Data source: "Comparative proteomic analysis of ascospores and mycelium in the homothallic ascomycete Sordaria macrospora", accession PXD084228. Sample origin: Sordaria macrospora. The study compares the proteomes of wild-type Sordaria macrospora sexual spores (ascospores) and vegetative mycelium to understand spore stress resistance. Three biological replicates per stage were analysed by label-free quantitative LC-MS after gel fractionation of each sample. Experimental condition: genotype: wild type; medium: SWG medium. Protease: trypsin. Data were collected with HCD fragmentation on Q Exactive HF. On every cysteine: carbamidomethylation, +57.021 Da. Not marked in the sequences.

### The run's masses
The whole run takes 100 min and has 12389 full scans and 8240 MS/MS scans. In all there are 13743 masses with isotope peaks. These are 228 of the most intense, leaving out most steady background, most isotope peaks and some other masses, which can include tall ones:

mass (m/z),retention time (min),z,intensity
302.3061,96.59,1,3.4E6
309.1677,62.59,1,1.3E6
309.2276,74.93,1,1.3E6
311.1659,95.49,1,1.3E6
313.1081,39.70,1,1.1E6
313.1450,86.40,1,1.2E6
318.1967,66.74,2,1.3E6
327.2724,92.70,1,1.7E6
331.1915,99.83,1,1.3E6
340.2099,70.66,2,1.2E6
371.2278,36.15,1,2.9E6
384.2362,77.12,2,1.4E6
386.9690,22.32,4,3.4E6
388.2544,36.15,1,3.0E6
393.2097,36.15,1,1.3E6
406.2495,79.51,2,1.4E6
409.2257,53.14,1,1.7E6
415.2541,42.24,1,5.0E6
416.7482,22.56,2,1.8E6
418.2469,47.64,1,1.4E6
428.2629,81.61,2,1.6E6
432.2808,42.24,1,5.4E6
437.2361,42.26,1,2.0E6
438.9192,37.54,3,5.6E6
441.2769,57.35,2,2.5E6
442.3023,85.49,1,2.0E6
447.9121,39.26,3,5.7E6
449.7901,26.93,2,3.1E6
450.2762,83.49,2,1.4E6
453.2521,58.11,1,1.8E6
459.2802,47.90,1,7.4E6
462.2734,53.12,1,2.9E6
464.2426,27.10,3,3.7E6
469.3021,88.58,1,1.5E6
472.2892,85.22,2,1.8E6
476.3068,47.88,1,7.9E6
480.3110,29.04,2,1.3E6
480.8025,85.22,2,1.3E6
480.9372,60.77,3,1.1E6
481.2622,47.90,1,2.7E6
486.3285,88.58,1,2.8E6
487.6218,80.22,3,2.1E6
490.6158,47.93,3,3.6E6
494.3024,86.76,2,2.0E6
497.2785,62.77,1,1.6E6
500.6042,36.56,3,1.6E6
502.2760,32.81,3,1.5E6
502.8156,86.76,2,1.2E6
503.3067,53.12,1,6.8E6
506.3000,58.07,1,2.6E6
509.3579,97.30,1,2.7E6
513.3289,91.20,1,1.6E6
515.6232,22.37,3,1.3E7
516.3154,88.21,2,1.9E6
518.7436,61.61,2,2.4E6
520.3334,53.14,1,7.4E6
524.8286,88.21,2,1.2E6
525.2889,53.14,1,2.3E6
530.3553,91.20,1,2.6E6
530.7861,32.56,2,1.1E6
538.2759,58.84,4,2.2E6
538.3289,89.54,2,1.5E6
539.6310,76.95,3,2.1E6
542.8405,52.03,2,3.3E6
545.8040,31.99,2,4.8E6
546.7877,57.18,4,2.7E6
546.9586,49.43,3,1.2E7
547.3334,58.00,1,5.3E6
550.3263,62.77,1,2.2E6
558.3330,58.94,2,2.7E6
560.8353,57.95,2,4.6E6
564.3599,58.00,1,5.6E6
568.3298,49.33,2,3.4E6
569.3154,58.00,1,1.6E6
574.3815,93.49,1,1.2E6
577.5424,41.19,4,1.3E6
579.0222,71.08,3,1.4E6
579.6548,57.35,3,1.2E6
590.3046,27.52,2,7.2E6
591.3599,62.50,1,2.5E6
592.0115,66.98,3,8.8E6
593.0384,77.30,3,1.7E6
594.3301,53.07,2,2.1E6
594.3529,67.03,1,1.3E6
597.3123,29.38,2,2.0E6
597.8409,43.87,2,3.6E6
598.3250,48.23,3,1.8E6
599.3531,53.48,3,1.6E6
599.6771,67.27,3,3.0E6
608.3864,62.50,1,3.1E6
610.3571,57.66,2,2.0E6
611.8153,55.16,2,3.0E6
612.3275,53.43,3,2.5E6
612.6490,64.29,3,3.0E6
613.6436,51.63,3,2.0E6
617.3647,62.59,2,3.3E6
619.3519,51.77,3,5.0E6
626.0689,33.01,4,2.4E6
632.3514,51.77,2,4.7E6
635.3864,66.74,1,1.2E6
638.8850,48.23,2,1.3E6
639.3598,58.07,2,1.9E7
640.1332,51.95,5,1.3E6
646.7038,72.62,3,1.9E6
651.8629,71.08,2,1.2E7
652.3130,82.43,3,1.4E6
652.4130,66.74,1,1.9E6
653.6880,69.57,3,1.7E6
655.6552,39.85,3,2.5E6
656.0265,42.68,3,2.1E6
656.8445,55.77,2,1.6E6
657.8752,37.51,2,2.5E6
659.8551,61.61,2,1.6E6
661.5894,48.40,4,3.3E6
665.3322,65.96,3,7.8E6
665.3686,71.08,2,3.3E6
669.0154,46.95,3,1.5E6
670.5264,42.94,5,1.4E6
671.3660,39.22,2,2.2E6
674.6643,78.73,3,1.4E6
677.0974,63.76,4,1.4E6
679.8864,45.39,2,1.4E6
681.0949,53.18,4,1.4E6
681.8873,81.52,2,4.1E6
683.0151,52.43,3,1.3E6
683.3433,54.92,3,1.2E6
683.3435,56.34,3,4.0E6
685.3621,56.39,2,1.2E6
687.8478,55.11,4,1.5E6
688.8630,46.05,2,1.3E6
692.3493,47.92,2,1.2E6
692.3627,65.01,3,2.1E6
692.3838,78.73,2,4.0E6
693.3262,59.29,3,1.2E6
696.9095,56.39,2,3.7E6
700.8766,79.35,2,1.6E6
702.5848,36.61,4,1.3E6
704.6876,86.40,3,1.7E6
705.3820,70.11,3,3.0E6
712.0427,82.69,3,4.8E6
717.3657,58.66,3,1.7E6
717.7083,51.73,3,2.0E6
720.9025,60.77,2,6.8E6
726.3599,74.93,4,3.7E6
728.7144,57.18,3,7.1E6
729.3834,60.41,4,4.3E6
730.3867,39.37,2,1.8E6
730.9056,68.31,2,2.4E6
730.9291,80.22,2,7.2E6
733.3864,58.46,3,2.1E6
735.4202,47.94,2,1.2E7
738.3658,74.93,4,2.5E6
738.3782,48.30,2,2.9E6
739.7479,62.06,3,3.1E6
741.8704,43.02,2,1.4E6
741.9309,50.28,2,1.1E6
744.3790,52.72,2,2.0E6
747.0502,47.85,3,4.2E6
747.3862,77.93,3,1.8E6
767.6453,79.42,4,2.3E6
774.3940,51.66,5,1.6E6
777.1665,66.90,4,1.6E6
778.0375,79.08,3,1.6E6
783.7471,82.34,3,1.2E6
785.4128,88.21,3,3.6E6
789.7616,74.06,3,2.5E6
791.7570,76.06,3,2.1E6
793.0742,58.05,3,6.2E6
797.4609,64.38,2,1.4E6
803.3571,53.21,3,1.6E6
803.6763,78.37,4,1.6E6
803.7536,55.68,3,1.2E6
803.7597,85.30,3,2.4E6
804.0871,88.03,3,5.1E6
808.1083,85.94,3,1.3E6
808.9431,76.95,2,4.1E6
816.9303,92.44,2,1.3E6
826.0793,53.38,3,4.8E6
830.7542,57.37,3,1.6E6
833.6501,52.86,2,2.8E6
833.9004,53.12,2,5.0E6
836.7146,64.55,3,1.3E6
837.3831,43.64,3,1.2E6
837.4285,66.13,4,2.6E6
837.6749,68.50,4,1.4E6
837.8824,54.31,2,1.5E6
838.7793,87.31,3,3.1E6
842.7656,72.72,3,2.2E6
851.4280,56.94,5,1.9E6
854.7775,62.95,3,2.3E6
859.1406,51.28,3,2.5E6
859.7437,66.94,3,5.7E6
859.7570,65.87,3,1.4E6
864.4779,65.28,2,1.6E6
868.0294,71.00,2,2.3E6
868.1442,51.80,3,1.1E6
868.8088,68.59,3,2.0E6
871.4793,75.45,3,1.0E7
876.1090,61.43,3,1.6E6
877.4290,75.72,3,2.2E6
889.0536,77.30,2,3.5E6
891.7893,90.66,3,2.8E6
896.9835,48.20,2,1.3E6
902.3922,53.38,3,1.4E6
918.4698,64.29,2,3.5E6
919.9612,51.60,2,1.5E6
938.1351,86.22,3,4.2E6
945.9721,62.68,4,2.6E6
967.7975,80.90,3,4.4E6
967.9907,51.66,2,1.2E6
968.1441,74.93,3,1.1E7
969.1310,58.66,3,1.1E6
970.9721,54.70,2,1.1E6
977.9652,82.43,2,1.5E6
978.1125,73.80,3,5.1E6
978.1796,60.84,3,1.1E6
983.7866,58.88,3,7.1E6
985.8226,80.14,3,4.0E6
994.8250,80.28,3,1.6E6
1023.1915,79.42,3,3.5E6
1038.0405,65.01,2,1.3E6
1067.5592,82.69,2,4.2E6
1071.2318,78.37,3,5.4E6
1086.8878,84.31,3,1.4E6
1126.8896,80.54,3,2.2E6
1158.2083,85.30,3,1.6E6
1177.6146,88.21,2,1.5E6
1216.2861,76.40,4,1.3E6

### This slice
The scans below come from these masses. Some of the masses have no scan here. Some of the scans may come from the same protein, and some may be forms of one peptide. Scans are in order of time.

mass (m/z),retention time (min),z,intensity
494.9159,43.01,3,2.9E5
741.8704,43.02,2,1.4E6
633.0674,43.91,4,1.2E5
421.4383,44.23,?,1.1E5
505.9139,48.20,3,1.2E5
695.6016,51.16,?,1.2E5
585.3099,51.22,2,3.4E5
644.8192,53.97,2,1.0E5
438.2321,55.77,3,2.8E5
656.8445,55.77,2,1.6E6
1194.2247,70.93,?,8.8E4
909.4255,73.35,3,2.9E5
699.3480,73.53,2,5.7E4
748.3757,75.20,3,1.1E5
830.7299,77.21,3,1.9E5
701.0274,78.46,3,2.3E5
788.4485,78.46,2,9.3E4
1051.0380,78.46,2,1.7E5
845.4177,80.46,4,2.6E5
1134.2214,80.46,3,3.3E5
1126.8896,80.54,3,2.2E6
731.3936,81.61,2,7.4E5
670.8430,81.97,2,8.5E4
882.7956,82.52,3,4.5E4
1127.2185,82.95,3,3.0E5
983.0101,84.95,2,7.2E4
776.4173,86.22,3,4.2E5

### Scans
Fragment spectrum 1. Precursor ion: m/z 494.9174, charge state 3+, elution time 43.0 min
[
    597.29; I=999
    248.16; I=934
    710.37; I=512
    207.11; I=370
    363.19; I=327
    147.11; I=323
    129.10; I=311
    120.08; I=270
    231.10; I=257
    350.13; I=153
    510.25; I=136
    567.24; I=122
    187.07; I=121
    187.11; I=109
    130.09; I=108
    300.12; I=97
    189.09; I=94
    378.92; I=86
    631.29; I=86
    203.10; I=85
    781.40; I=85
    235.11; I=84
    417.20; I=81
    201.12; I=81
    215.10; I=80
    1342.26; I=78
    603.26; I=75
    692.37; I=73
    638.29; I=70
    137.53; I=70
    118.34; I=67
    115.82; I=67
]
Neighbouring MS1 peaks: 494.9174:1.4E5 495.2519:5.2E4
Interpreted peaks: 147.11: y1, 248.16: y2, 363.19: y3, 510.25: y4, 597.29: y5, 710.37: y6, 781.40: y7, 187.11: b2, 417.20: b4, 631.29: b6, 129.10: y1-H2O, 130.09: y1-NH3, 692.37: y6-H2O, 187.07: int. DA, 189.09: int. ST, 201.12: int. LS, 203.10: int. TE-CO, 207.11: int. SF-CO, 215.10: int. VD, 231.10: int. TE, 235.11: int. SF, 350.13: int. SFD, 120.08: imm. F
Rank 1: VSTEVDAALSFDTK
Est. probability: 0.99

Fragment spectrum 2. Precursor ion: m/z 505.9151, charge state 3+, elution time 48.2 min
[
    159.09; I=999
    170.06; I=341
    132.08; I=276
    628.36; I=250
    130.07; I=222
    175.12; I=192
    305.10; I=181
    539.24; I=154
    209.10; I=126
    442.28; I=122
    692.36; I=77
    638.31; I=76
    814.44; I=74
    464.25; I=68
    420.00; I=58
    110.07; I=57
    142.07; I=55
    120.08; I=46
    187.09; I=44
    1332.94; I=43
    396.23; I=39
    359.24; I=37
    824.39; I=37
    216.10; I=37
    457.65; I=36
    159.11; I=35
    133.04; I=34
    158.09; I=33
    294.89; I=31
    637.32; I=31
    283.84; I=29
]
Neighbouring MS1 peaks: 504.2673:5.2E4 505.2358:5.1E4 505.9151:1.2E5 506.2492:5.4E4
Interpreted peaks: 175.12: y1, 359.24: y3, 692.36: y5, 209.10: b2, 539.24: b5, 638.31: b6, 824.39: b7, 158.09: y1-NH3, 442.28: y4-CH4SO, 814.44: y6-CH4SO, 110.07: imm. H, 133.04: imm. C(cam), 159.09: imm. W
Rank 1: HAIGCVWWM[Oxidation]LAR
Est. probability: 0.99

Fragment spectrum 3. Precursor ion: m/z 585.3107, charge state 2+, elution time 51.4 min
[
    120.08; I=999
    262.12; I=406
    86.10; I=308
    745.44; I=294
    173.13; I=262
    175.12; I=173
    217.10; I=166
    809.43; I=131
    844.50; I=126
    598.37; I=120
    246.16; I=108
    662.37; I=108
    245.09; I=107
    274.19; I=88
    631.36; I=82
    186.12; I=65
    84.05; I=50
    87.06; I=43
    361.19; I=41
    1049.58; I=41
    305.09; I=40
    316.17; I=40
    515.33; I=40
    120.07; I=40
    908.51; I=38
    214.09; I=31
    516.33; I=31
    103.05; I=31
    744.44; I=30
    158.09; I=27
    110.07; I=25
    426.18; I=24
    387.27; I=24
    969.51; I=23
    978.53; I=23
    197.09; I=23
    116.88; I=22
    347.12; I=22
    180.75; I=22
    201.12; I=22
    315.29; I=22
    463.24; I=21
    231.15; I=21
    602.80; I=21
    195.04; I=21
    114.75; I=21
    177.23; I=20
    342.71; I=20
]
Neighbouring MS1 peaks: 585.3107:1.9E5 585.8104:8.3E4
Interpreted peaks: 175.12: y1, 274.19: y2, 387.27: y3, 515.33: y4, 662.37: y5, 809.43: y6, 908.51: y7, 262.12: b2, 361.19: b3, 158.09: y1-NH3, 598.37: y5-CH4SO, 745.44: y6-CH4SO, 245.09: b2-NH3, 84.05: imm. Q-NH3, 86.10: imm. L/I, 87.06: imm. N, 120.08: imm. F
Rank 1: FNVFM[Oxidation]QIVR
Est. probability: 0.99

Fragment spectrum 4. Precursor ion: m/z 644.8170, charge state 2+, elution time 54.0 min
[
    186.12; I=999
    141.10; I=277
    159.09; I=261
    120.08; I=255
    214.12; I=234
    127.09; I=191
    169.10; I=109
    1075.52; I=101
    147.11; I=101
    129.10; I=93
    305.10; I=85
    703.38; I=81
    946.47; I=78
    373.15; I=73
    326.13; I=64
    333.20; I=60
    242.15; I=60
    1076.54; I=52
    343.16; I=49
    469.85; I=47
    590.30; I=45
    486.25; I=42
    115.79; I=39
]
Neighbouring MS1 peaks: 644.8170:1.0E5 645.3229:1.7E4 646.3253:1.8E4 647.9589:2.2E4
Interpreted peaks: 147.11: y1, 333.20: y2, 590.30: y4, 703.38: y5, 946.47: y7, 1075.52: y8, 214.12: b2, 343.16: b3, 129.10: y1-H2O, 326.13: b3-NH3, 186.12: a2, 242.15: int. LQ, 373.15: int. EGW, 159.09: imm. W
Rank 1: NVEGWLQEWK
Est. probability: 0.90

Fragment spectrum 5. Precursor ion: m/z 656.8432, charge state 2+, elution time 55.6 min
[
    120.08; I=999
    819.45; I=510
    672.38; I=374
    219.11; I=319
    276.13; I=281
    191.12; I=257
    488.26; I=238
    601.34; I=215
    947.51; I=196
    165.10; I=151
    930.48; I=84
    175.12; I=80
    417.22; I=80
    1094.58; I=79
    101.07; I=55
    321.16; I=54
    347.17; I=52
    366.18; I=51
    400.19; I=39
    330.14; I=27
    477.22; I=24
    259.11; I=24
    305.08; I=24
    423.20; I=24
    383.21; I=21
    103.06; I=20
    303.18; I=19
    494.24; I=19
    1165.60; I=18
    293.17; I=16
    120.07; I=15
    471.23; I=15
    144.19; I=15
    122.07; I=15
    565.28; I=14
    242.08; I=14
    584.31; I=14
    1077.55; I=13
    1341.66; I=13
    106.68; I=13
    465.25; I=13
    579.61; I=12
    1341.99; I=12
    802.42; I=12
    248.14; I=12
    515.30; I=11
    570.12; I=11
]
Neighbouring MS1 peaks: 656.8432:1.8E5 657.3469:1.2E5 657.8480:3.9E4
Interpreted peaks: 175.12: y1, 303.18: y2, 417.22: y3, 488.26: y4, 601.34: y5, 672.38: y6, 819.45: y7, 947.51: y8, 1094.58: y9, 219.11: b2, 366.18: b3, 494.24: b4, 400.19: y3-NH3, 471.23: y4-NH3, 584.31: y5-NH3, 802.42: y7-NH3, 930.48: y8-NH3, 1077.55: y9-NH3, 477.22: b4-NH3, 191.12: a2, 248.14: int. FQ-CO, 276.13: int. FQ, 347.17: int. AFQ, 423.20: int. FQF, 101.07: imm. Q, 120.08: imm. F
Rank 1: FAFQFALANQR
Est. probability: 0.99

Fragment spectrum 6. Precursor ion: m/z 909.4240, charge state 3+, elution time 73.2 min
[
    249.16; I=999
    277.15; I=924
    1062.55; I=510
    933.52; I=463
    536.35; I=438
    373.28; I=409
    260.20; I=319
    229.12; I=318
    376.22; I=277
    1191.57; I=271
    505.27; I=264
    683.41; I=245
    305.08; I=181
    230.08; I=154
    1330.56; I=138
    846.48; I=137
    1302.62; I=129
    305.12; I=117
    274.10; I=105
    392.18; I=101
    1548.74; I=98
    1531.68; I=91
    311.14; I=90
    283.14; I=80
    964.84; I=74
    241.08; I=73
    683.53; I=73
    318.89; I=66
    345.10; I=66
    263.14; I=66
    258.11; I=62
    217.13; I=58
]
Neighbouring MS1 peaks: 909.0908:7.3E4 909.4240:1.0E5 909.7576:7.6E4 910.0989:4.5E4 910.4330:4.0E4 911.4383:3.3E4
Interpreted peaks: 260.20: y2, 373.28: y3, 536.35: y4, 683.41: y5, 846.48: y6, 933.52: y7, 1062.55: y8, 1548.74: y13, 277.15: b2, 376.22: b3, 505.27: b4, 1302.62: y10-NH3, 1531.68: y13-NH3, 249.16: a2, 229.12: int. VE, 230.08: int. ND, 258.11: int. QE, 263.14: int. YV, 274.10: int. SDA, 283.14: int. YF-CO, 311.14: int. YF, 392.18: int. YVE
Rank 1: LYVEVSDAANDGGDQEESYFYLLK at M+1
Est. probability: 0.90
Other possibilities: LYVEVSDAAN[Deamidated]DGGDQEESYFYLLK (prob. 0.05)

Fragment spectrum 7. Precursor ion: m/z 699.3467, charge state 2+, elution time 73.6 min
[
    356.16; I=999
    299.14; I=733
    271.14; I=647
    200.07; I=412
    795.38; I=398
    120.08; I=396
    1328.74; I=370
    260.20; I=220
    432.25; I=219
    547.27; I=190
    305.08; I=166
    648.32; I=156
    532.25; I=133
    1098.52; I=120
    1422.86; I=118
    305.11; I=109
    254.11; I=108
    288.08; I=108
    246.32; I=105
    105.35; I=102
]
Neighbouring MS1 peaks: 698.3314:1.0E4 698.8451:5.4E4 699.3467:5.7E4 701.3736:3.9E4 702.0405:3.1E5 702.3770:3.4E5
Interpreted peaks: -
Rank 1: unassigned

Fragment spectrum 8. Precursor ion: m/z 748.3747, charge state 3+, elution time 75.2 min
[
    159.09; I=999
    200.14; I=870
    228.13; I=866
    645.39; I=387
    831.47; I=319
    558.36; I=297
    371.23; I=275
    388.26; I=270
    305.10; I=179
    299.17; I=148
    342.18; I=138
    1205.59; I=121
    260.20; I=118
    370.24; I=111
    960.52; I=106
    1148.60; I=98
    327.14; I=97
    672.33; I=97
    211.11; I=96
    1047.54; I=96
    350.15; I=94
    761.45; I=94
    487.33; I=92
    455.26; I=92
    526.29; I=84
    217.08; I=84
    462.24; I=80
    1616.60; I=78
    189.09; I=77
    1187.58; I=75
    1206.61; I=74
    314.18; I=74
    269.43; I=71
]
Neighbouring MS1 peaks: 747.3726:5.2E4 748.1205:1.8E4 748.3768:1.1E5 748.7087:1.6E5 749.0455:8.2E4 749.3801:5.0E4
Interpreted peaks: 260.20: y2, 388.26: y3, 487.33: y4, 558.36: y5, 645.39: y6, 831.47: y7, 960.52: y8, 1047.54: y9, 1148.60: y10, 228.13: b2, 342.18: b3, 455.26: b4, 526.29: b5, 370.24: y3-H2O, 371.23: y3-NH3, 1187.58: y11-H2O, 211.11: b2-NH3, 672.33: b6-NH3, 200.14: a2, 314.18: a3, 189.09: int. TS, 299.17: int. NLA, 350.15: int. YW, 159.09: imm. W
Rank 1: NLNLAYYWGTSEWSAVQIK
Est. probability: 0.99

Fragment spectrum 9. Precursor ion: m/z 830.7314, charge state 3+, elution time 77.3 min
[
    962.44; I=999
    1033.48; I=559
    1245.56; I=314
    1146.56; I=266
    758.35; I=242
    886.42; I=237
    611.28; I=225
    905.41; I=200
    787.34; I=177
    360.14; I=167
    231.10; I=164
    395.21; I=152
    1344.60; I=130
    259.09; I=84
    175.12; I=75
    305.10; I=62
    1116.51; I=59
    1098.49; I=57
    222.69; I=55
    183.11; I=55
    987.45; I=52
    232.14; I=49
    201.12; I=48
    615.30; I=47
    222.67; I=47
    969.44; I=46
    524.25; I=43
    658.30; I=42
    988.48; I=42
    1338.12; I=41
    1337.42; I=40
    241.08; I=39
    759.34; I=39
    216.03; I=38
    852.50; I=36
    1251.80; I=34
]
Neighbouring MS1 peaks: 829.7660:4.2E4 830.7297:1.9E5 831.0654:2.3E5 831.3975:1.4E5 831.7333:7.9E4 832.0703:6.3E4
Interpreted peaks: 175.12: y1, 232.14: y2, 395.21: y3, 524.25: y4, 611.28: y5, 758.35: y6, 905.41: y7, 962.44: y8, 1033.48: y9, 1146.56: y10, 658.30: b6, 787.34: b7, 886.42: b8, 987.45: b9, 1116.51: b10, 1245.56: b11, 1344.60: b12, 969.44: b9-H2O, 1098.49: b10-H2O, 183.11: int. VT-H2O, 201.12: int. VT, 231.10: int. TE, 241.08: int. EE-H2O, 259.09: int. EE, 360.14: int. TEE
Rank 1: GDVKEEEVTEEVLAGFFSEYGR
Est. probability: 0.99

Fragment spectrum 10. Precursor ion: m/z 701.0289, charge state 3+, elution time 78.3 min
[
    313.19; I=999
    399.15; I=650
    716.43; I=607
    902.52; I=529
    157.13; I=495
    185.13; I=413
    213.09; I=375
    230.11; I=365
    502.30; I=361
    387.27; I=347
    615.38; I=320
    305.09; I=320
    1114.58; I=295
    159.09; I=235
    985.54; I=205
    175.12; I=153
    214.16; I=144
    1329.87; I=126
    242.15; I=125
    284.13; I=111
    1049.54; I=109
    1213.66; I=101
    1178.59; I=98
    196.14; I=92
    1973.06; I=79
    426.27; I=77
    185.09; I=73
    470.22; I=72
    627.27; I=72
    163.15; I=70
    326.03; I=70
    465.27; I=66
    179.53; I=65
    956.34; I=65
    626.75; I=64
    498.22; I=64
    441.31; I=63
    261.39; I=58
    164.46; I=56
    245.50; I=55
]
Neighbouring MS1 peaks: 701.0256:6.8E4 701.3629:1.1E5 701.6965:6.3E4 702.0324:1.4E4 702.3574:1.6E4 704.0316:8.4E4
Interpreted peaks: 175.12: y1, 387.27: y3, 502.30: y4, 615.38: y5, 716.43: y6, 902.52: y7, 1049.54: y8, 1178.59: y9, 185.13: b2, 313.19: b3, 426.27: b4, 1213.66: y10-CH4SO, 157.13: a2, 185.09: int. PD-CO, 213.09: int. PD, 214.16: int. LQ-CO, 242.15: int. LQ, 284.13: int. PDA, 399.15: int. PDAD, 498.22: int. PDADV, 627.27: int. PDADVE, 159.09: imm. W
Rank 1: ALQIPDADVEM[Oxidation]WTIDVIR
Est. probability: 0.99

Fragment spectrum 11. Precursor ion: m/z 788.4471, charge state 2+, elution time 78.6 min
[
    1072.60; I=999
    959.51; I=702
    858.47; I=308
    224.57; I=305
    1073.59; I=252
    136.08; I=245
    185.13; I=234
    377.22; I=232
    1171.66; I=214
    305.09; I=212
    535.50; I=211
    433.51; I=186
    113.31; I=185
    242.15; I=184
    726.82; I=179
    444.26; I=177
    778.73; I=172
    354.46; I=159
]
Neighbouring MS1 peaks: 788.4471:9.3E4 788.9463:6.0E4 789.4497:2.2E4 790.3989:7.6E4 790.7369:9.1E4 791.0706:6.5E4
Interpreted peaks: 858.47: y8, 959.51: y9, 1072.60: y10, 1171.66: y11, 185.13: b2, 242.15: b3, 136.08: imm. Y
Rank 1: ALGYVLTALEEAVAR
Est. probability: 0.90

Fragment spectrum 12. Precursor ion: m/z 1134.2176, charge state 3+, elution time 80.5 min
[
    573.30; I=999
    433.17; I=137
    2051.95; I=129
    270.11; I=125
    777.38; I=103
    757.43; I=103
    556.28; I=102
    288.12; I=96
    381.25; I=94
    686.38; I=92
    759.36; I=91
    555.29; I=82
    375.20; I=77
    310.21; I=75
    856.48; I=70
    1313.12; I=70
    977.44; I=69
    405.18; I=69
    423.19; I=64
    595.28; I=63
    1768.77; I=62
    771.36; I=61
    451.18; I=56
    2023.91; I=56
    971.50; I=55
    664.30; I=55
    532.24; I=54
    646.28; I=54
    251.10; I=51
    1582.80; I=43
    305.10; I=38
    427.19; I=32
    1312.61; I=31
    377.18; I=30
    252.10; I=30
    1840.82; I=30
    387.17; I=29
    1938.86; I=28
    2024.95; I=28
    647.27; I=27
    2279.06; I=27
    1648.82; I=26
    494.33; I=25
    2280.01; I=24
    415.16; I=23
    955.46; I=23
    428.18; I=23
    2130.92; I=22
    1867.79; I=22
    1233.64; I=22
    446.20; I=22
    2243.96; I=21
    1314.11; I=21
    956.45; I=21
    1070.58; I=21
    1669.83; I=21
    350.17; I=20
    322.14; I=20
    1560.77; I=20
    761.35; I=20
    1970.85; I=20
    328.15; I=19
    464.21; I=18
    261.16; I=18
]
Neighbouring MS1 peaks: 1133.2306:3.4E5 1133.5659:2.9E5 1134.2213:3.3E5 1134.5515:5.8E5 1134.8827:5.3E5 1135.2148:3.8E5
Interpreted peaks: 261.16: y2, 375.20: y3, 573.30: y5, 686.38: y6, 757.43: y7, 856.48: y8, 971.50: y9, 1070.58: y10, 1233.64: y11, 1560.77: y14, 2130.92: y19, 1312.61: y24++, 288.12: b3, 451.18: b4, 664.30: b6, 777.38: b7, 1840.82: b17, 555.29: y5-H2O, 556.28: y5-NH3, 977.44: y18-NH3++, 270.11: b3-H2O, 433.17: b4-H2O, 532.24: b5-H2O, 646.28: b6-H2O, 647.27: b6-NH3, 759.36: b7-H2O, 423.19: a4, 251.10: int. SY, 310.21: int. IPV, 322.14: int. ASY, 328.15: int. PTE, 377.18: int. YVN, 381.25: int. PVIA, 427.19: int. PTNN, 464.21: int. SYVN, 494.33: int. PVIAL, 1313.12: y24++ isotope
Rank 1: EASYVNIPVIALCDADSPTEYVDVAIPTNNK + a sodium ion in place of a proton (+21.982 Da) (site open)
Est. probability: 0.90

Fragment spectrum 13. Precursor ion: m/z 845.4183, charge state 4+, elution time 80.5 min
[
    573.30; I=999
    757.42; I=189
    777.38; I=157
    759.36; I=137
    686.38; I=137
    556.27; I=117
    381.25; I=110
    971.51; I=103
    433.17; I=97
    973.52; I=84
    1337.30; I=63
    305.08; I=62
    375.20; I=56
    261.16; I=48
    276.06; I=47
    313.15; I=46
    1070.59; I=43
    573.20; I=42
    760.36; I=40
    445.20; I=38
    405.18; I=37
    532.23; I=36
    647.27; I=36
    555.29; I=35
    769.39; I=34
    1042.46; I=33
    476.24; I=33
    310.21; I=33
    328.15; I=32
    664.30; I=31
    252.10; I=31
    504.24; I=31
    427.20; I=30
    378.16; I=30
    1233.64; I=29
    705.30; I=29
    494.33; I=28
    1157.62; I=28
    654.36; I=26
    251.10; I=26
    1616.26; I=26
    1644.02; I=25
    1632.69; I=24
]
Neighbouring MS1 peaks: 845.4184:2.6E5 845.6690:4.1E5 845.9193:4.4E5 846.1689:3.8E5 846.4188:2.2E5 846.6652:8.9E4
Against scan 12, the neutral mass is about 21.99 Da lighter. The peaks in common include scan 12's y2, y3, y5, y6, y7, y9, y10 and y11.
Interpreted peaks: 261.16: y2, 375.20: y3, 476.24: y4, 573.30: y5, 686.38: y6, 757.42: y7, 971.51: y9, 1070.59: y10, 1233.64: y11, 664.30: b6, 777.38: b7, 973.52: b9, 1157.62: b11, 555.29: y5-H2O, 556.27: y5-NH3, 433.17: b4-H2O, 532.23: b5-H2O, 647.27: b6-NH3, 759.36: b7-H2O, 760.36: b7-NH3, 251.10: int. SY, 276.06: int. CD, 310.21: int. IPV, 328.15: int. PTE, 378.16: int. YVD, 381.25: int. PVIA
Rank 1: EASYVNIPVIALCDADSPTEYVDVAIPTNNK
Est. probability: 0.90

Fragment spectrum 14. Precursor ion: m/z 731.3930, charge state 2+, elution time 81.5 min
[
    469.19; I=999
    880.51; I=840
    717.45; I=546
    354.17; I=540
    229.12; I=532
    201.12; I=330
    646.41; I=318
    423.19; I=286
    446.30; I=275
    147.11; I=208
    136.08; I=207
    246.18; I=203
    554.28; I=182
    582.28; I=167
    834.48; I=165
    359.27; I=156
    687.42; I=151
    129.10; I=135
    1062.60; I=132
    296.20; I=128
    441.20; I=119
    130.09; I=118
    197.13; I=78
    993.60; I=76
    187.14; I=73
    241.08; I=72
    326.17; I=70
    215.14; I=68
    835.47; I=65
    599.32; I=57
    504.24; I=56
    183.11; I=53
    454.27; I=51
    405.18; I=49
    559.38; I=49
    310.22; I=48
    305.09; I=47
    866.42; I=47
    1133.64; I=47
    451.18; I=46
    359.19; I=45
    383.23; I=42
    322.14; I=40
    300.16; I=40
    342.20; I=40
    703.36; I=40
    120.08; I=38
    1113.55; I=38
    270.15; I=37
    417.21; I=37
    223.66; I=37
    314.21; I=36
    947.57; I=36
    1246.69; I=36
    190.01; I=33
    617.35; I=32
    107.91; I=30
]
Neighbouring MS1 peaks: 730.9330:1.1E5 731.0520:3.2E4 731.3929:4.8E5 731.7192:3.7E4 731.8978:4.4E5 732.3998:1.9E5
Interpreted peaks: 147.11: y1, 246.18: y2, 359.27: y3, 446.30: y4, 559.38: y5, 646.41: y6, 717.45: y7, 880.51: y8, 993.60: y9, 241.08: b2, 354.17: b3, 469.19: b4, 582.28: b5, 129.10: y1-H2O, 130.09: y1-NH3, 451.18: b4-H2O, 326.17: a3, 441.20: a4, 554.28: a5, 183.11: int. SI-H2O, 201.12: int. SI, 229.12: int. LD, 296.20: int. ISL-H2O, 314.21: int. ISL, 322.14: int. YAS, 342.20: int. LDI, 359.19: int. ASIS, 136.08: imm. Y
Rank 1: [Gln->pyro-Glu]-QELDIYASISLVK
Est. probability: 0.99
Probably mixed in: ITLADLFATGIVAR/2 at m/z 730.93, with 215.14: b2, 687.42: y7, 834.48: y8, 947.57: y9, 1062.60: y10, 1133.64: y11

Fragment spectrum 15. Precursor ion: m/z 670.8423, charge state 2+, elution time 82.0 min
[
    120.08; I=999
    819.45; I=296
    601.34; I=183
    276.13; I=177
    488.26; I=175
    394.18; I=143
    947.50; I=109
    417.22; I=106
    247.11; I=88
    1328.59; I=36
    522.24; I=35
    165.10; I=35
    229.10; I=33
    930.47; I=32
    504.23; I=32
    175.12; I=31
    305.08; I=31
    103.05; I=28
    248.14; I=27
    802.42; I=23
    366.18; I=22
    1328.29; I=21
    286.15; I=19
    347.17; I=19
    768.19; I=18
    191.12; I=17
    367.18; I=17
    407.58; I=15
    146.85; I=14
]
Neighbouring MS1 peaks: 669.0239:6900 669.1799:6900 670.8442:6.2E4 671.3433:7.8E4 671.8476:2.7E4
Relative to scan 5, this peptide measures about 28.00 Da heavier. Recurring here: that scan's y1, y3, y4, y5, y7 and y8. Shifted by that mass: that scan's b2 to 247.11, b3 to 394.18, b4 to 522.24.
Interpreted peaks: 175.12: y1, 417.22: y3, 488.26: y4, 601.34: y5, 819.45: y7, 947.50: y8, 247.11: b2, 394.18: b3, 522.24: b4, 286.15: y2-NH3, 802.42: y7-NH3, 930.47: y8-NH3, 229.10: b2-H2O, 504.23: b4-H2O, 366.18: a3, 248.14: int. FQ-CO, 276.13: int. FQ, 347.17: int. AFQ, 120.08: imm. F
Rank 1: [Formyl]-FAFQFALANQR
Est. probability: 0.85
Other possibilities: anything else (prob. 0.15)

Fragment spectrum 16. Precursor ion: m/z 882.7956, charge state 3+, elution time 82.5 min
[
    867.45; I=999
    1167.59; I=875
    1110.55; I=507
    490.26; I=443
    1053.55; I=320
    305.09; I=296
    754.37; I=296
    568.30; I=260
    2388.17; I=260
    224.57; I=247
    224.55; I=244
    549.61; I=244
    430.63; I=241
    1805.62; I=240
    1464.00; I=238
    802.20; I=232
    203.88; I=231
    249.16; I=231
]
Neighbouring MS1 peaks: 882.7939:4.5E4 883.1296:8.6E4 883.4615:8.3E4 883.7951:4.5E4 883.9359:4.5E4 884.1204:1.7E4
Interpreted peaks: 490.26: y5, 754.37: y7, 867.45: y8, 1053.55: y9, 1110.55: y10, 1167.59: y11, 249.16: a2
Rank 1: YLGNTGLQVSVFSLGGWLTYGGTQK
Est. probability: 0.90

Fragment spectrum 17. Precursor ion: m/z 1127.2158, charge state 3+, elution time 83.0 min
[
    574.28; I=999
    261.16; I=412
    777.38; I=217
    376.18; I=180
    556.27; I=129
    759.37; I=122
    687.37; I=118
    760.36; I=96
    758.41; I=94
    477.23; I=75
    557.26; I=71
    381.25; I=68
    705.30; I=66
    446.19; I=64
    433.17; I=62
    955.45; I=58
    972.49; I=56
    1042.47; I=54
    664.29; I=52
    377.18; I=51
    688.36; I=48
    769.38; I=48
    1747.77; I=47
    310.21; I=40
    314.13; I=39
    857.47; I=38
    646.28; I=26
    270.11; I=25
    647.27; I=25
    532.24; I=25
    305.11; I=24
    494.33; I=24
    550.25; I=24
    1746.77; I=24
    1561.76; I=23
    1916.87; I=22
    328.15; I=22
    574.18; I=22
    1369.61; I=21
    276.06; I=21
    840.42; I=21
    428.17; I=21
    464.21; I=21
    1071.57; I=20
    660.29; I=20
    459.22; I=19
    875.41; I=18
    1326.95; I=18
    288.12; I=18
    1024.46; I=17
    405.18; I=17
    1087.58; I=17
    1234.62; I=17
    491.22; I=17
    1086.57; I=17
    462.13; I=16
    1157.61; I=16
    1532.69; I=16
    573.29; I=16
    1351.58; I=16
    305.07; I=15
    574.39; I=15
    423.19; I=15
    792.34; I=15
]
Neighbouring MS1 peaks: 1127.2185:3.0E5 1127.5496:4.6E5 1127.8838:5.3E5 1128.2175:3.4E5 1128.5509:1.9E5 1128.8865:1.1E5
Against scan 13, this peptide measures about 0.98 Da heavier. Recurring here: that scan's b6, b7, b11 and y2. Shifted by that mass: that scan's y3 to 376.18, y4 to 477.23, y5 to 574.28, y6 to 687.37, y7 to 758.41.
Interpreted peaks: 261.16: y2, 376.18: y3, 477.23: y4, 574.28: y5, 687.37: y6, 758.41: y7, 857.47: y8, 972.49: y9, 1071.57: y10, 1234.62: y11, 1561.76: y14, 288.12: b3, 550.25: b5, 664.29: b6, 777.38: b7, 1086.57: b10, 1157.61: b11, 459.22: y4-H2O, 556.27: y5-H2O, 557.26: y5-NH3, 270.11: b3-H2O, 433.17: b4-H2O, 532.24: b5-H2O, 646.28: b6-H2O, 647.27: b6-NH3, 759.37: b7-H2O, 760.36: b7-NH3, 276.06: int. CD, 310.21: int. IPV, 314.13: int. PTN[Deamidated], 328.15: int. PTE, 377.18: int. YVN, 381.25: int. PVIA, 462.13: int. CDAD, 464.21: int. SYVN, 491.22: int. PTEY, 494.33: int. PVIAL, 1087.58: b10 isotope
Rank 1: EASYVNIPVIALCDADSPTEYVDVAIPTN[Deamidated]NK
Est. probability: 0.85
Other possibilities: EASYVNIPVIALCDADSPTEYVDVAIPTNN[Deamidated]K (prob. 0.15)

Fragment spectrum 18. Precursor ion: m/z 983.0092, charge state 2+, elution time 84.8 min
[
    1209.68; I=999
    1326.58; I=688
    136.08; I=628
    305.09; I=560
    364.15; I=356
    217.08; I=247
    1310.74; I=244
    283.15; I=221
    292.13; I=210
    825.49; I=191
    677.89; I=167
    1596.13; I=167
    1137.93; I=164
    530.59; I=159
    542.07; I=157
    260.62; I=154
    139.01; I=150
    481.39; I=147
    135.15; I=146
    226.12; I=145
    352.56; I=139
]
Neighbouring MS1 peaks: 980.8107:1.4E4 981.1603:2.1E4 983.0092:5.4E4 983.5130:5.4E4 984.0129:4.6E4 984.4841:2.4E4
Interpreted peaks: 825.49: y7, 1209.68: y11, 1310.74: y12, 217.08: b2, 364.15: b3, 292.13: int. YQ, 136.08: imm. Y
Rank 1: TDFYQTPTSVIASFFLK
Est. probability: 0.90

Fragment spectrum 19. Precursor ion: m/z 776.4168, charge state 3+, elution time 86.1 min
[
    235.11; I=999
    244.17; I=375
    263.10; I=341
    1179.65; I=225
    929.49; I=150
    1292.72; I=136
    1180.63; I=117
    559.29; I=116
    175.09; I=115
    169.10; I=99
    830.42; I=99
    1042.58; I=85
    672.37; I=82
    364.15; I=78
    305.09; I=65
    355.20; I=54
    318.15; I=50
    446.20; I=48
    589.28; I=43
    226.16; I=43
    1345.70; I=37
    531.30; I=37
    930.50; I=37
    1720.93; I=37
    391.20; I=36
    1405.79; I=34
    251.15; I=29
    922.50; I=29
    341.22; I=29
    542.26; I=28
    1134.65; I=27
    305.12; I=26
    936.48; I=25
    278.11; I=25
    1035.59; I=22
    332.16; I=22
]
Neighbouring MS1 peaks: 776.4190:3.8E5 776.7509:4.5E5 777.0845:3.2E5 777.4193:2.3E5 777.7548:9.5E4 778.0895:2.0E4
Interpreted peaks: 244.17: y2, 589.28: y5, 830.42: y7, 929.49: y8, 1042.58: y9, 1179.65: y10, 1292.72: y11, 1405.79: y12, 263.10: b2, 364.15: b3, 355.20: y3-H2O, 1720.93: b15-H2O, 235.11: a2, 169.10: int. PA, 251.15: int. IH, 278.11: int. YN, 332.16: int. PAY, 341.22: int. NLL, 391.20: int. YNL, 446.20: int. PAYN, 559.29: int. PAYNL, 672.37: int. PAYNLL
Rank 1: DFTPAYNLLIHLVLQSEEPK
Est. probability: 0.99

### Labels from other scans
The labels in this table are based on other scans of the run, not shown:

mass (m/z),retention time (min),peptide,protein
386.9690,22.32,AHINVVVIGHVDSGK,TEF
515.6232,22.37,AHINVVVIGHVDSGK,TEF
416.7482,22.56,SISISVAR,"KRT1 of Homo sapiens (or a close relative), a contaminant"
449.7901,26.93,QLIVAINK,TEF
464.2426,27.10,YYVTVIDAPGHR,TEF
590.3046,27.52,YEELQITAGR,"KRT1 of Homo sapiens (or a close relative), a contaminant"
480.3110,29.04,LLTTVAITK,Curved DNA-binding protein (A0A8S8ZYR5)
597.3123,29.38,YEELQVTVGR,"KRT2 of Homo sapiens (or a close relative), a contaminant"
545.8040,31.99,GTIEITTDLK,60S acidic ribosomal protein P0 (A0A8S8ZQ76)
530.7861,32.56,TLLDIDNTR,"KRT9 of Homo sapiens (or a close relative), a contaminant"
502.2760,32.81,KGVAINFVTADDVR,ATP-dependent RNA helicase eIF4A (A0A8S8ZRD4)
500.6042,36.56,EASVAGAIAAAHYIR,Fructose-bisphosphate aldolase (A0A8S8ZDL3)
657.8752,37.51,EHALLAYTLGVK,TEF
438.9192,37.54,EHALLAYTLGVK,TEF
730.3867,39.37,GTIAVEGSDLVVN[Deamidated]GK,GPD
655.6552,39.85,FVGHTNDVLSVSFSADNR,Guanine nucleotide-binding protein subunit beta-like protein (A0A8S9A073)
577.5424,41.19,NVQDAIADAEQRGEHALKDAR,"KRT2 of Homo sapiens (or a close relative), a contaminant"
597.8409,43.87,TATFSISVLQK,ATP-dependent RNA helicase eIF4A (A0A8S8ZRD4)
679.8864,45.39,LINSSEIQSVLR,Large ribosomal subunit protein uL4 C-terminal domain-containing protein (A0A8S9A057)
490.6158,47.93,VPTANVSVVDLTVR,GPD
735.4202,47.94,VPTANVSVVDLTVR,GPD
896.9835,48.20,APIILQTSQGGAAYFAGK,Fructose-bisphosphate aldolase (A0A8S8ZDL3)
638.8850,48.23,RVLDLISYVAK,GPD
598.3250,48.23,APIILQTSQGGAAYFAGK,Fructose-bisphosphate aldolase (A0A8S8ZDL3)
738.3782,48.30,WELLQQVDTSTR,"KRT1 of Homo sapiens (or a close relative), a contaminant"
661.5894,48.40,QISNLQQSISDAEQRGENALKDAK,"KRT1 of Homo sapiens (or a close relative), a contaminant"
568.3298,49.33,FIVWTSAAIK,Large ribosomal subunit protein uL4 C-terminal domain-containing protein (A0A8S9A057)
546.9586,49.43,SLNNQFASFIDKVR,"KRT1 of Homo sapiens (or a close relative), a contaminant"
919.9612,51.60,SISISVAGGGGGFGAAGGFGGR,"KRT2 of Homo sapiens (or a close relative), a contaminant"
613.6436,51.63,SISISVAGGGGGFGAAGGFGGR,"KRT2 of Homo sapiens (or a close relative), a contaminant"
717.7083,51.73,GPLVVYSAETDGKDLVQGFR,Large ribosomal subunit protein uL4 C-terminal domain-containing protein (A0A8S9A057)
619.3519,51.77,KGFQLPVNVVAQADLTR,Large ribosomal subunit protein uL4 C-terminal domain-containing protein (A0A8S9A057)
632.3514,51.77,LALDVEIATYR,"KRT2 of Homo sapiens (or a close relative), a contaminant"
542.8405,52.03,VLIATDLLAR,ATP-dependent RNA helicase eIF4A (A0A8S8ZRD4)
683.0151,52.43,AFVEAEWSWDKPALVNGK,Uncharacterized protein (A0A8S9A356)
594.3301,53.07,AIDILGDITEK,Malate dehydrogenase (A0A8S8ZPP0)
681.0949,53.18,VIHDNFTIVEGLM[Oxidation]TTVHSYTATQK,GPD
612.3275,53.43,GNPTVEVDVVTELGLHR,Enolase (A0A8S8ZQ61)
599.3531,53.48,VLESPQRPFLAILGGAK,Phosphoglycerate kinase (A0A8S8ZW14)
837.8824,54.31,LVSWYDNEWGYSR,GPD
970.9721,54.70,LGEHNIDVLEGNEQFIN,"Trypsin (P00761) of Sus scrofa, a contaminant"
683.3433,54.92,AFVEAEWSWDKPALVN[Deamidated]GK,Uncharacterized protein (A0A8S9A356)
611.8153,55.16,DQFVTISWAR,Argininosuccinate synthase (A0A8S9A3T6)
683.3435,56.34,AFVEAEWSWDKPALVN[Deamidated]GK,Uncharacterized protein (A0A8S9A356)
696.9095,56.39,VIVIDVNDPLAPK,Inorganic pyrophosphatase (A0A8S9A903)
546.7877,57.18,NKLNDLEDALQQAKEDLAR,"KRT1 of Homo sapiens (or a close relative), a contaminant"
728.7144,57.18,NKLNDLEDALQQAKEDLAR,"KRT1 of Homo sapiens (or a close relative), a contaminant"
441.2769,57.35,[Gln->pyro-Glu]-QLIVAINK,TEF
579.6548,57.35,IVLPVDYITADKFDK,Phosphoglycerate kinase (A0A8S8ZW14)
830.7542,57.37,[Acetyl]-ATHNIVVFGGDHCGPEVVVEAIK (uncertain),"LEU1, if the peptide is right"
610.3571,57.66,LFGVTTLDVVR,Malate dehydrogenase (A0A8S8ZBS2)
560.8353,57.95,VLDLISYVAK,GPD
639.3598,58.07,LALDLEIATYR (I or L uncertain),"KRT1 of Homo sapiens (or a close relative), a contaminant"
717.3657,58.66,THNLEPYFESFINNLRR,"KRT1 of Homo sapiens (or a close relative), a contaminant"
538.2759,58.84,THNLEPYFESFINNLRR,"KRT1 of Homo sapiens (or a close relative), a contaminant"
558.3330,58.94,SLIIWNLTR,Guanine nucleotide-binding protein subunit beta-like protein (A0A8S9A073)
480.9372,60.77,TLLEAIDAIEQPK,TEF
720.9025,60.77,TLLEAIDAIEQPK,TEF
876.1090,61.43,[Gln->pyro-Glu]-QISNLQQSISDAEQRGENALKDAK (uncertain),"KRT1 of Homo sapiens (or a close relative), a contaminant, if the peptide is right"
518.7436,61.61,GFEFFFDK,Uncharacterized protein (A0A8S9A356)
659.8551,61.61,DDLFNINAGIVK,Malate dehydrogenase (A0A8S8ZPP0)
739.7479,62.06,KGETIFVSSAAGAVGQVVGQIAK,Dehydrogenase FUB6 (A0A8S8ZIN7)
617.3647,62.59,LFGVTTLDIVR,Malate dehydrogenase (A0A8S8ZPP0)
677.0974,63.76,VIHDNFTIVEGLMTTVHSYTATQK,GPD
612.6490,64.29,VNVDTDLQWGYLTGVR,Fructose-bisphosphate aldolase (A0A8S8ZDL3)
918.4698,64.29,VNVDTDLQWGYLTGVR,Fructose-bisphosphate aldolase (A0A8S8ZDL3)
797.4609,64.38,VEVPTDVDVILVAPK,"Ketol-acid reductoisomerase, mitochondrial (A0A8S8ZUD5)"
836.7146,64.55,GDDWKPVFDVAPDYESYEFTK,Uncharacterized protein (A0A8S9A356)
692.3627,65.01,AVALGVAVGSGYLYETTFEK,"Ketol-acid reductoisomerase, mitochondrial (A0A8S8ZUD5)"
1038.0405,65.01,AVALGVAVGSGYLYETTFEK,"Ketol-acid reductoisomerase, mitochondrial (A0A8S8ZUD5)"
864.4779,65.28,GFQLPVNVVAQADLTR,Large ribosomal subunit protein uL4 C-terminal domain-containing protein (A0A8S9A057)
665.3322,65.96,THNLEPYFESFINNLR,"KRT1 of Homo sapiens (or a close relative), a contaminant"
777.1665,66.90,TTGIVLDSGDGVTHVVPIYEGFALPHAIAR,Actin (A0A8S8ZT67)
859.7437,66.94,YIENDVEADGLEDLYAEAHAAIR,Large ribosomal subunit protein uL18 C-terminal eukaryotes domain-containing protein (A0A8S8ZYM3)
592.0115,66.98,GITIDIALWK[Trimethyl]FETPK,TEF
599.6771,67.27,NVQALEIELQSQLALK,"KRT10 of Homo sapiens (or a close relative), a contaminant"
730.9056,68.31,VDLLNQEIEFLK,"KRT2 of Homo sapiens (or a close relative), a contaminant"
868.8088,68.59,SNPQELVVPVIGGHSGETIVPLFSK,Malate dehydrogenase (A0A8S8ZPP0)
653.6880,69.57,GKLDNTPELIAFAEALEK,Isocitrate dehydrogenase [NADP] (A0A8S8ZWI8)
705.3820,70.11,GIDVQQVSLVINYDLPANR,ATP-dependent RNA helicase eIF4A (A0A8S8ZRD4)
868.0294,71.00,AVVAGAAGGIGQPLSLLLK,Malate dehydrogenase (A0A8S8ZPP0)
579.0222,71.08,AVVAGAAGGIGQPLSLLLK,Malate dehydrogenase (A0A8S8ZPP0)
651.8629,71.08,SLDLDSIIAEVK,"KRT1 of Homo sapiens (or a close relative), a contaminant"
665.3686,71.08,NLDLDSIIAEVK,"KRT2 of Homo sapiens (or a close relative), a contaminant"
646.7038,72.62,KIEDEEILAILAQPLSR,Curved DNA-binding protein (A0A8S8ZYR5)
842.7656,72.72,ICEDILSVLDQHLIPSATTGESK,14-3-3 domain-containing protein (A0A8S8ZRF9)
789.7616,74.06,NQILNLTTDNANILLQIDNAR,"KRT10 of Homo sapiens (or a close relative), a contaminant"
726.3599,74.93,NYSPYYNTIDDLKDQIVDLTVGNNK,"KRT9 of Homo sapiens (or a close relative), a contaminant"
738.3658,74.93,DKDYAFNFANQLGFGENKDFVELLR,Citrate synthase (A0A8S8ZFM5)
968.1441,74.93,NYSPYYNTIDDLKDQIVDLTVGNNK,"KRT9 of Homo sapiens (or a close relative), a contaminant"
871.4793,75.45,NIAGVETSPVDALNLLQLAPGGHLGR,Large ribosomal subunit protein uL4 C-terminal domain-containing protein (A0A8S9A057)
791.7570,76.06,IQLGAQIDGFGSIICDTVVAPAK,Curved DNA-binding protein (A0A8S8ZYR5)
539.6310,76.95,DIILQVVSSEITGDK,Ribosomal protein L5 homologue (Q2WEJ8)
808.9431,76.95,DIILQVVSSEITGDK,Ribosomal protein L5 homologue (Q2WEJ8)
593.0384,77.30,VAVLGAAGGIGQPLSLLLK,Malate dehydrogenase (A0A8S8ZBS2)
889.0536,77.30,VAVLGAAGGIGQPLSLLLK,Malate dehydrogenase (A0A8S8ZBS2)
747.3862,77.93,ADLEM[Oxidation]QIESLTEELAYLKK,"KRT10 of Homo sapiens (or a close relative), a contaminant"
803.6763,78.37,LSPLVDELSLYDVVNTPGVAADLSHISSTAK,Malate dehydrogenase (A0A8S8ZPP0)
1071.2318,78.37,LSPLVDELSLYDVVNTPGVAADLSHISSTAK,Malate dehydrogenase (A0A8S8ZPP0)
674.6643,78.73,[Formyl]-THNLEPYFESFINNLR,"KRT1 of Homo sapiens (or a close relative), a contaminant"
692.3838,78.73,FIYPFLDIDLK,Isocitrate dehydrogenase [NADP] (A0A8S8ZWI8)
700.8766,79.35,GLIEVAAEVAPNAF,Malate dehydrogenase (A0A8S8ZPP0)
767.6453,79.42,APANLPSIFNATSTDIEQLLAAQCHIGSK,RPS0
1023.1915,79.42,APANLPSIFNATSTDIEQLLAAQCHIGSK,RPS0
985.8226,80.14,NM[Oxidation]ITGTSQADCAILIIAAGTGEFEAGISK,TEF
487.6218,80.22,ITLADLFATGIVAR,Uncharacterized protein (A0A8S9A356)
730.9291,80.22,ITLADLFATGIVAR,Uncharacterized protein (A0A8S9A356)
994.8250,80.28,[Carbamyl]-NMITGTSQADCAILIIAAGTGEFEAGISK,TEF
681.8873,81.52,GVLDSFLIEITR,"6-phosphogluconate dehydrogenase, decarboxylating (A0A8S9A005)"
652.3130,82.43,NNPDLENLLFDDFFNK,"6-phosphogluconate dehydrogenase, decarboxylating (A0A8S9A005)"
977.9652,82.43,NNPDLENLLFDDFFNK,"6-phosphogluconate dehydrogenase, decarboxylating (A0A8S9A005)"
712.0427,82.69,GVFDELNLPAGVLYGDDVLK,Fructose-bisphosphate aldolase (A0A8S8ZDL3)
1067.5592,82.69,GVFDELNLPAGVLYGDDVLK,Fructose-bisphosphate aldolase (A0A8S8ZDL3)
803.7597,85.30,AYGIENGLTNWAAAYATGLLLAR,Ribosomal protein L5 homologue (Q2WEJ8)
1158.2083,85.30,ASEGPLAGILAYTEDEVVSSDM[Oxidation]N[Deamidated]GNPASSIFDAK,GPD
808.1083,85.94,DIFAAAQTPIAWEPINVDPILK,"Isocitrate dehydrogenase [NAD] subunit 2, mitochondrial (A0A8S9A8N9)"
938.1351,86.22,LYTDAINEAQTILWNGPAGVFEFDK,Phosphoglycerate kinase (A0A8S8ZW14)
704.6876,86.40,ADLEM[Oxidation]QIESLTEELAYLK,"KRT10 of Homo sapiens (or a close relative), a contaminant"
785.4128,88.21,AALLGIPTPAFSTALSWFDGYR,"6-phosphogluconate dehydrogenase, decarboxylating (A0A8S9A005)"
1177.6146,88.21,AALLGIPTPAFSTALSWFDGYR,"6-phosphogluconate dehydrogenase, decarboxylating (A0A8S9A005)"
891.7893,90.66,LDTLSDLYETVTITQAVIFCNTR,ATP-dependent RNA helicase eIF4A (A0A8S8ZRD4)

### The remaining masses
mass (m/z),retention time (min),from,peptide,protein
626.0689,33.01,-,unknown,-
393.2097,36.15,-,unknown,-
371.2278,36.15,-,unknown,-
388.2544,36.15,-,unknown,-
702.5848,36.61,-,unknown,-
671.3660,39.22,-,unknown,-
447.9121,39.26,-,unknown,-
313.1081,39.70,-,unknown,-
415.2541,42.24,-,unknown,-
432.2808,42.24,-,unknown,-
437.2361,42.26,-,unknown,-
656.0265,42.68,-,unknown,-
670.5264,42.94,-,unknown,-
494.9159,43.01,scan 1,VSTEVDAALSFDTK,Transaldolase (A0A8S9A325)
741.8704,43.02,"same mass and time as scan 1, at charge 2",VSTEVDAALSFDTK,Transaldolase (A0A8S9A325)
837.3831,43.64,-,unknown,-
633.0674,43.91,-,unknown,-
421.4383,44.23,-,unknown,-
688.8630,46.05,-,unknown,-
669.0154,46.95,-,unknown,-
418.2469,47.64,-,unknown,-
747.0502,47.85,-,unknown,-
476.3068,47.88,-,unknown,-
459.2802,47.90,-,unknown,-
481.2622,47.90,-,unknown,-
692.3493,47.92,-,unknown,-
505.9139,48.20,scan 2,HAIGCVWWM[Oxidation]LAR,RPS0
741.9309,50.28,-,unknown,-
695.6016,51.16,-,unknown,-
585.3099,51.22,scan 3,FNVFM[Oxidation]QIVR,Eukaryotic translation initiation factor 3 subunit M (A0A8S8ZYU7)
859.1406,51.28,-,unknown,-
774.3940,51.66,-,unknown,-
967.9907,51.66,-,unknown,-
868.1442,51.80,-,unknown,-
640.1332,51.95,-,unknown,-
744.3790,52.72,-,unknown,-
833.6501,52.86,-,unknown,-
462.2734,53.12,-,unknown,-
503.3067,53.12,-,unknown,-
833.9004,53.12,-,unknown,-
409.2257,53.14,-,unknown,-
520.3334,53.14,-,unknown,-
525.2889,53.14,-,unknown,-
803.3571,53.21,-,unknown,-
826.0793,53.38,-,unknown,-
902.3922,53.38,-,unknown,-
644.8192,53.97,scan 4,NVEGWLQEWK,Eukaryotic translation initiation factor 3 subunit M (A0A8S8ZYU7)
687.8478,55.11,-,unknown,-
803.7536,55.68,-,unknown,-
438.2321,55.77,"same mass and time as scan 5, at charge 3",FAFQFALANQR,"Isocitrate dehydrogenase [NAD] subunit 1, mitochondrial (A0A8S8ZN47)"
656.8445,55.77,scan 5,FAFQFALANQR,"Isocitrate dehydrogenase [NAD] subunit 1, mitochondrial (A0A8S8ZN47)"
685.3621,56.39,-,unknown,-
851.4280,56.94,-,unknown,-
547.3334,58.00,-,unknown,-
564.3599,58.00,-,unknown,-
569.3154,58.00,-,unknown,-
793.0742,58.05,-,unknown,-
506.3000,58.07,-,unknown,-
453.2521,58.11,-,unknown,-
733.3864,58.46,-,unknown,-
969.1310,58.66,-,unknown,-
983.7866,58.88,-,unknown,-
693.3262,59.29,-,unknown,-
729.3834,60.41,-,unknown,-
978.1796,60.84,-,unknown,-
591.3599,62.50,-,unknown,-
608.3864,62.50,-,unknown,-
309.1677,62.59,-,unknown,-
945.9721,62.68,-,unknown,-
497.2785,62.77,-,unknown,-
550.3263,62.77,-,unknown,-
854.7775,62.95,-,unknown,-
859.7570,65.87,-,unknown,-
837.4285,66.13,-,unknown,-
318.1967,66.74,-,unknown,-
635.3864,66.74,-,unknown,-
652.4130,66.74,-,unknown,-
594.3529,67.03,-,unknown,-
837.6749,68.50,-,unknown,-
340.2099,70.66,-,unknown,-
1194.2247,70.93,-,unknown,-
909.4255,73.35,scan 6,LYVEVSDAANDGGDQEESYFYLLK at M+1,Eukaryotic translation initiation factor 3 subunit M (A0A8S8ZYU7)
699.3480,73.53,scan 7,unknown,-
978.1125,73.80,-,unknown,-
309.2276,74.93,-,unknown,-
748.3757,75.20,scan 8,NLNLAYYWGTSEWSAVQIK,NADP-dependent oxidoreductase domain-containing protein (A0A8S8ZX50)
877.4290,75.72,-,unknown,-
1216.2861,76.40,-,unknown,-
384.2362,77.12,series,"probably an ethoxylated polymer, in a series 44.026 Da apart in neutral mass",-
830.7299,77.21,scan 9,GDVKEEEVTEEVLAGFFSEYGR,dihydroorotase (A0A8S8ZXF4)
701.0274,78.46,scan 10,ALQIPDADVEM[Oxidation]WTIDVIR,Eukaryotic translation initiation factor 3 subunit M (A0A8S8ZYU7)
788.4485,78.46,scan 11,ALGYVLTALEEAVAR,dihydroorotase (A0A8S8ZXF4)
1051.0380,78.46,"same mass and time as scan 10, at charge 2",ALQIPDADVEM[Oxidation]WTIDVIR,Eukaryotic translation initiation factor 3 subunit M (A0A8S8ZYU7)
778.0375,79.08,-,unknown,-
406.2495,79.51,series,"probably an ethoxylated polymer, in a series 44.026 Da apart in neutral mass",-
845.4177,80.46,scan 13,EASYVNIPVIALCDADSPTEYVDVAIPTNNK,RPS0
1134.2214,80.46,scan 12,EASYVNIPVIALCDADSPTEYVDVAIPTNNK with a sodium ion in place of a proton (+21.982 Da); the site is not settled,RPS0
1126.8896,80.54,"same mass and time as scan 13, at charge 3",EASYVNIPVIALCDADSPTEYVDVAIPTNNK,RPS0
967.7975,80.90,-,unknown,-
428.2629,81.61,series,"probably an ethoxylated polymer, in a series 44.026 Da apart in neutral mass",-
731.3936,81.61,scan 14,[Gln->pyro-Glu]-QELDIYASISLVK,"Isocitrate dehydrogenase [NAD] subunit 1, mitochondrial (A0A8S8ZN47)"
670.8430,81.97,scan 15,[Formyl]-FAFQFALANQR,"Isocitrate dehydrogenase [NAD] subunit 1, mitochondrial (A0A8S8ZN47)"
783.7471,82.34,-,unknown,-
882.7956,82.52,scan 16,YLGNTGLQVSVFSLGGWLTYGGTQK,NADP-dependent oxidoreductase domain-containing protein (A0A8S8ZX50)
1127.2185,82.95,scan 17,EASYVNIPVIALCDADSPTEYVDVAIPTN[Deamidated]NK (site uncertain),RPS0
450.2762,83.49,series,"probably an ethoxylated polymer, in a series 44.026 Da apart in neutral mass",-
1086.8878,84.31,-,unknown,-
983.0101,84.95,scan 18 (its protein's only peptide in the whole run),TDFYQTPTSVIASFFLK,Diploid state maintenance protein chpA (A0A8S8ZYZ9) (rests on one peptide)
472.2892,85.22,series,"probably an ethoxylated polymer, in a series 44.026 Da apart in neutral mass",-
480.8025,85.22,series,"probably an ethoxylated polymer, in a series 44.026 Da apart in neutral mass",-
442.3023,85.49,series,"probably an ethoxylated polymer, in a series 44.026 Da apart in neutral mass",-
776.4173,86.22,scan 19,DFTPAYNLLIHLVLQSEEPK,Eukaryotic translation initiation factor 3 subunit M (A0A8S8ZYU7)
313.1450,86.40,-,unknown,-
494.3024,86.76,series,"probably an ethoxylated polymer, in a series 44.026 Da apart in neutral mass",-
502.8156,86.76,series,"probably an ethoxylated polymer, in a series 44.026 Da apart in neutral mass",-
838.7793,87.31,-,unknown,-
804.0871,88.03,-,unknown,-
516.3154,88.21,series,"probably an ethoxylated polymer, in a series 44.026 Da apart in neutral mass",-
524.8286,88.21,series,"probably an ethoxylated polymer, in a series 44.026 Da apart in neutral mass",-
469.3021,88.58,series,"probably an ethoxylated polymer, in a series 44.026 Da apart in neutral mass",-
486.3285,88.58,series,"probably an ethoxylated polymer, in a series 44.026 Da apart in neutral mass",-
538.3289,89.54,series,"probably an ethoxylated polymer, in a series 44.026 Da apart in neutral mass",-
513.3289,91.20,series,"probably an ethoxylated polymer, in a series 44.026 Da apart in neutral mass",-
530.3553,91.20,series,"probably an ethoxylated polymer, in a series 44.026 Da apart in neutral mass",-
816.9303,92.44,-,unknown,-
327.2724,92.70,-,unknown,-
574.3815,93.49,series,"probably an ethoxylated polymer, in a series 44.026 Da apart in neutral mass",-
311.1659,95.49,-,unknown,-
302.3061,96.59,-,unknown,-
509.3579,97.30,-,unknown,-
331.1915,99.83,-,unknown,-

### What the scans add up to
- Scans 2, 12, 13 and 17: 2 peptides of Small ribosomal subunit protein uS2 (RPS0, A0A8S8ZKC6). These scans cover residues 138-168 and 171-182 of its 290 residues.
- Scans 3, 4, 6, 10 and 19: 5 peptides of Eukaryotic translation initiation factor 3 subunit M (SMACR_00633, A0A8S8ZYU7). These scans cover residues 60-79, 123-131, 148-157, 166-189 and 311-328 of its 434 residues.
- Scans 5, 14 and 15: 2 peptides of Isocitrate dehydrogenase [NAD] subunit 1, mitochondrial (SMACR_01458, A0A8S8ZN47). These scans cover residues 135-147 and 201-211 of its 385 residues.
- Scans 8 and 16: 2 peptides of NADP-dependent oxidoreductase domain-containing protein (SMACR_00541, A0A8S8ZX50). These scans cover residues 70-94 and 210-228 of its 403 residues.
- Scans 9 and 11: 2 peptides of dihydroorotase (SMACR_05564, A0A8S8ZXF4). These scans cover residues 274-310 of its 357 residues.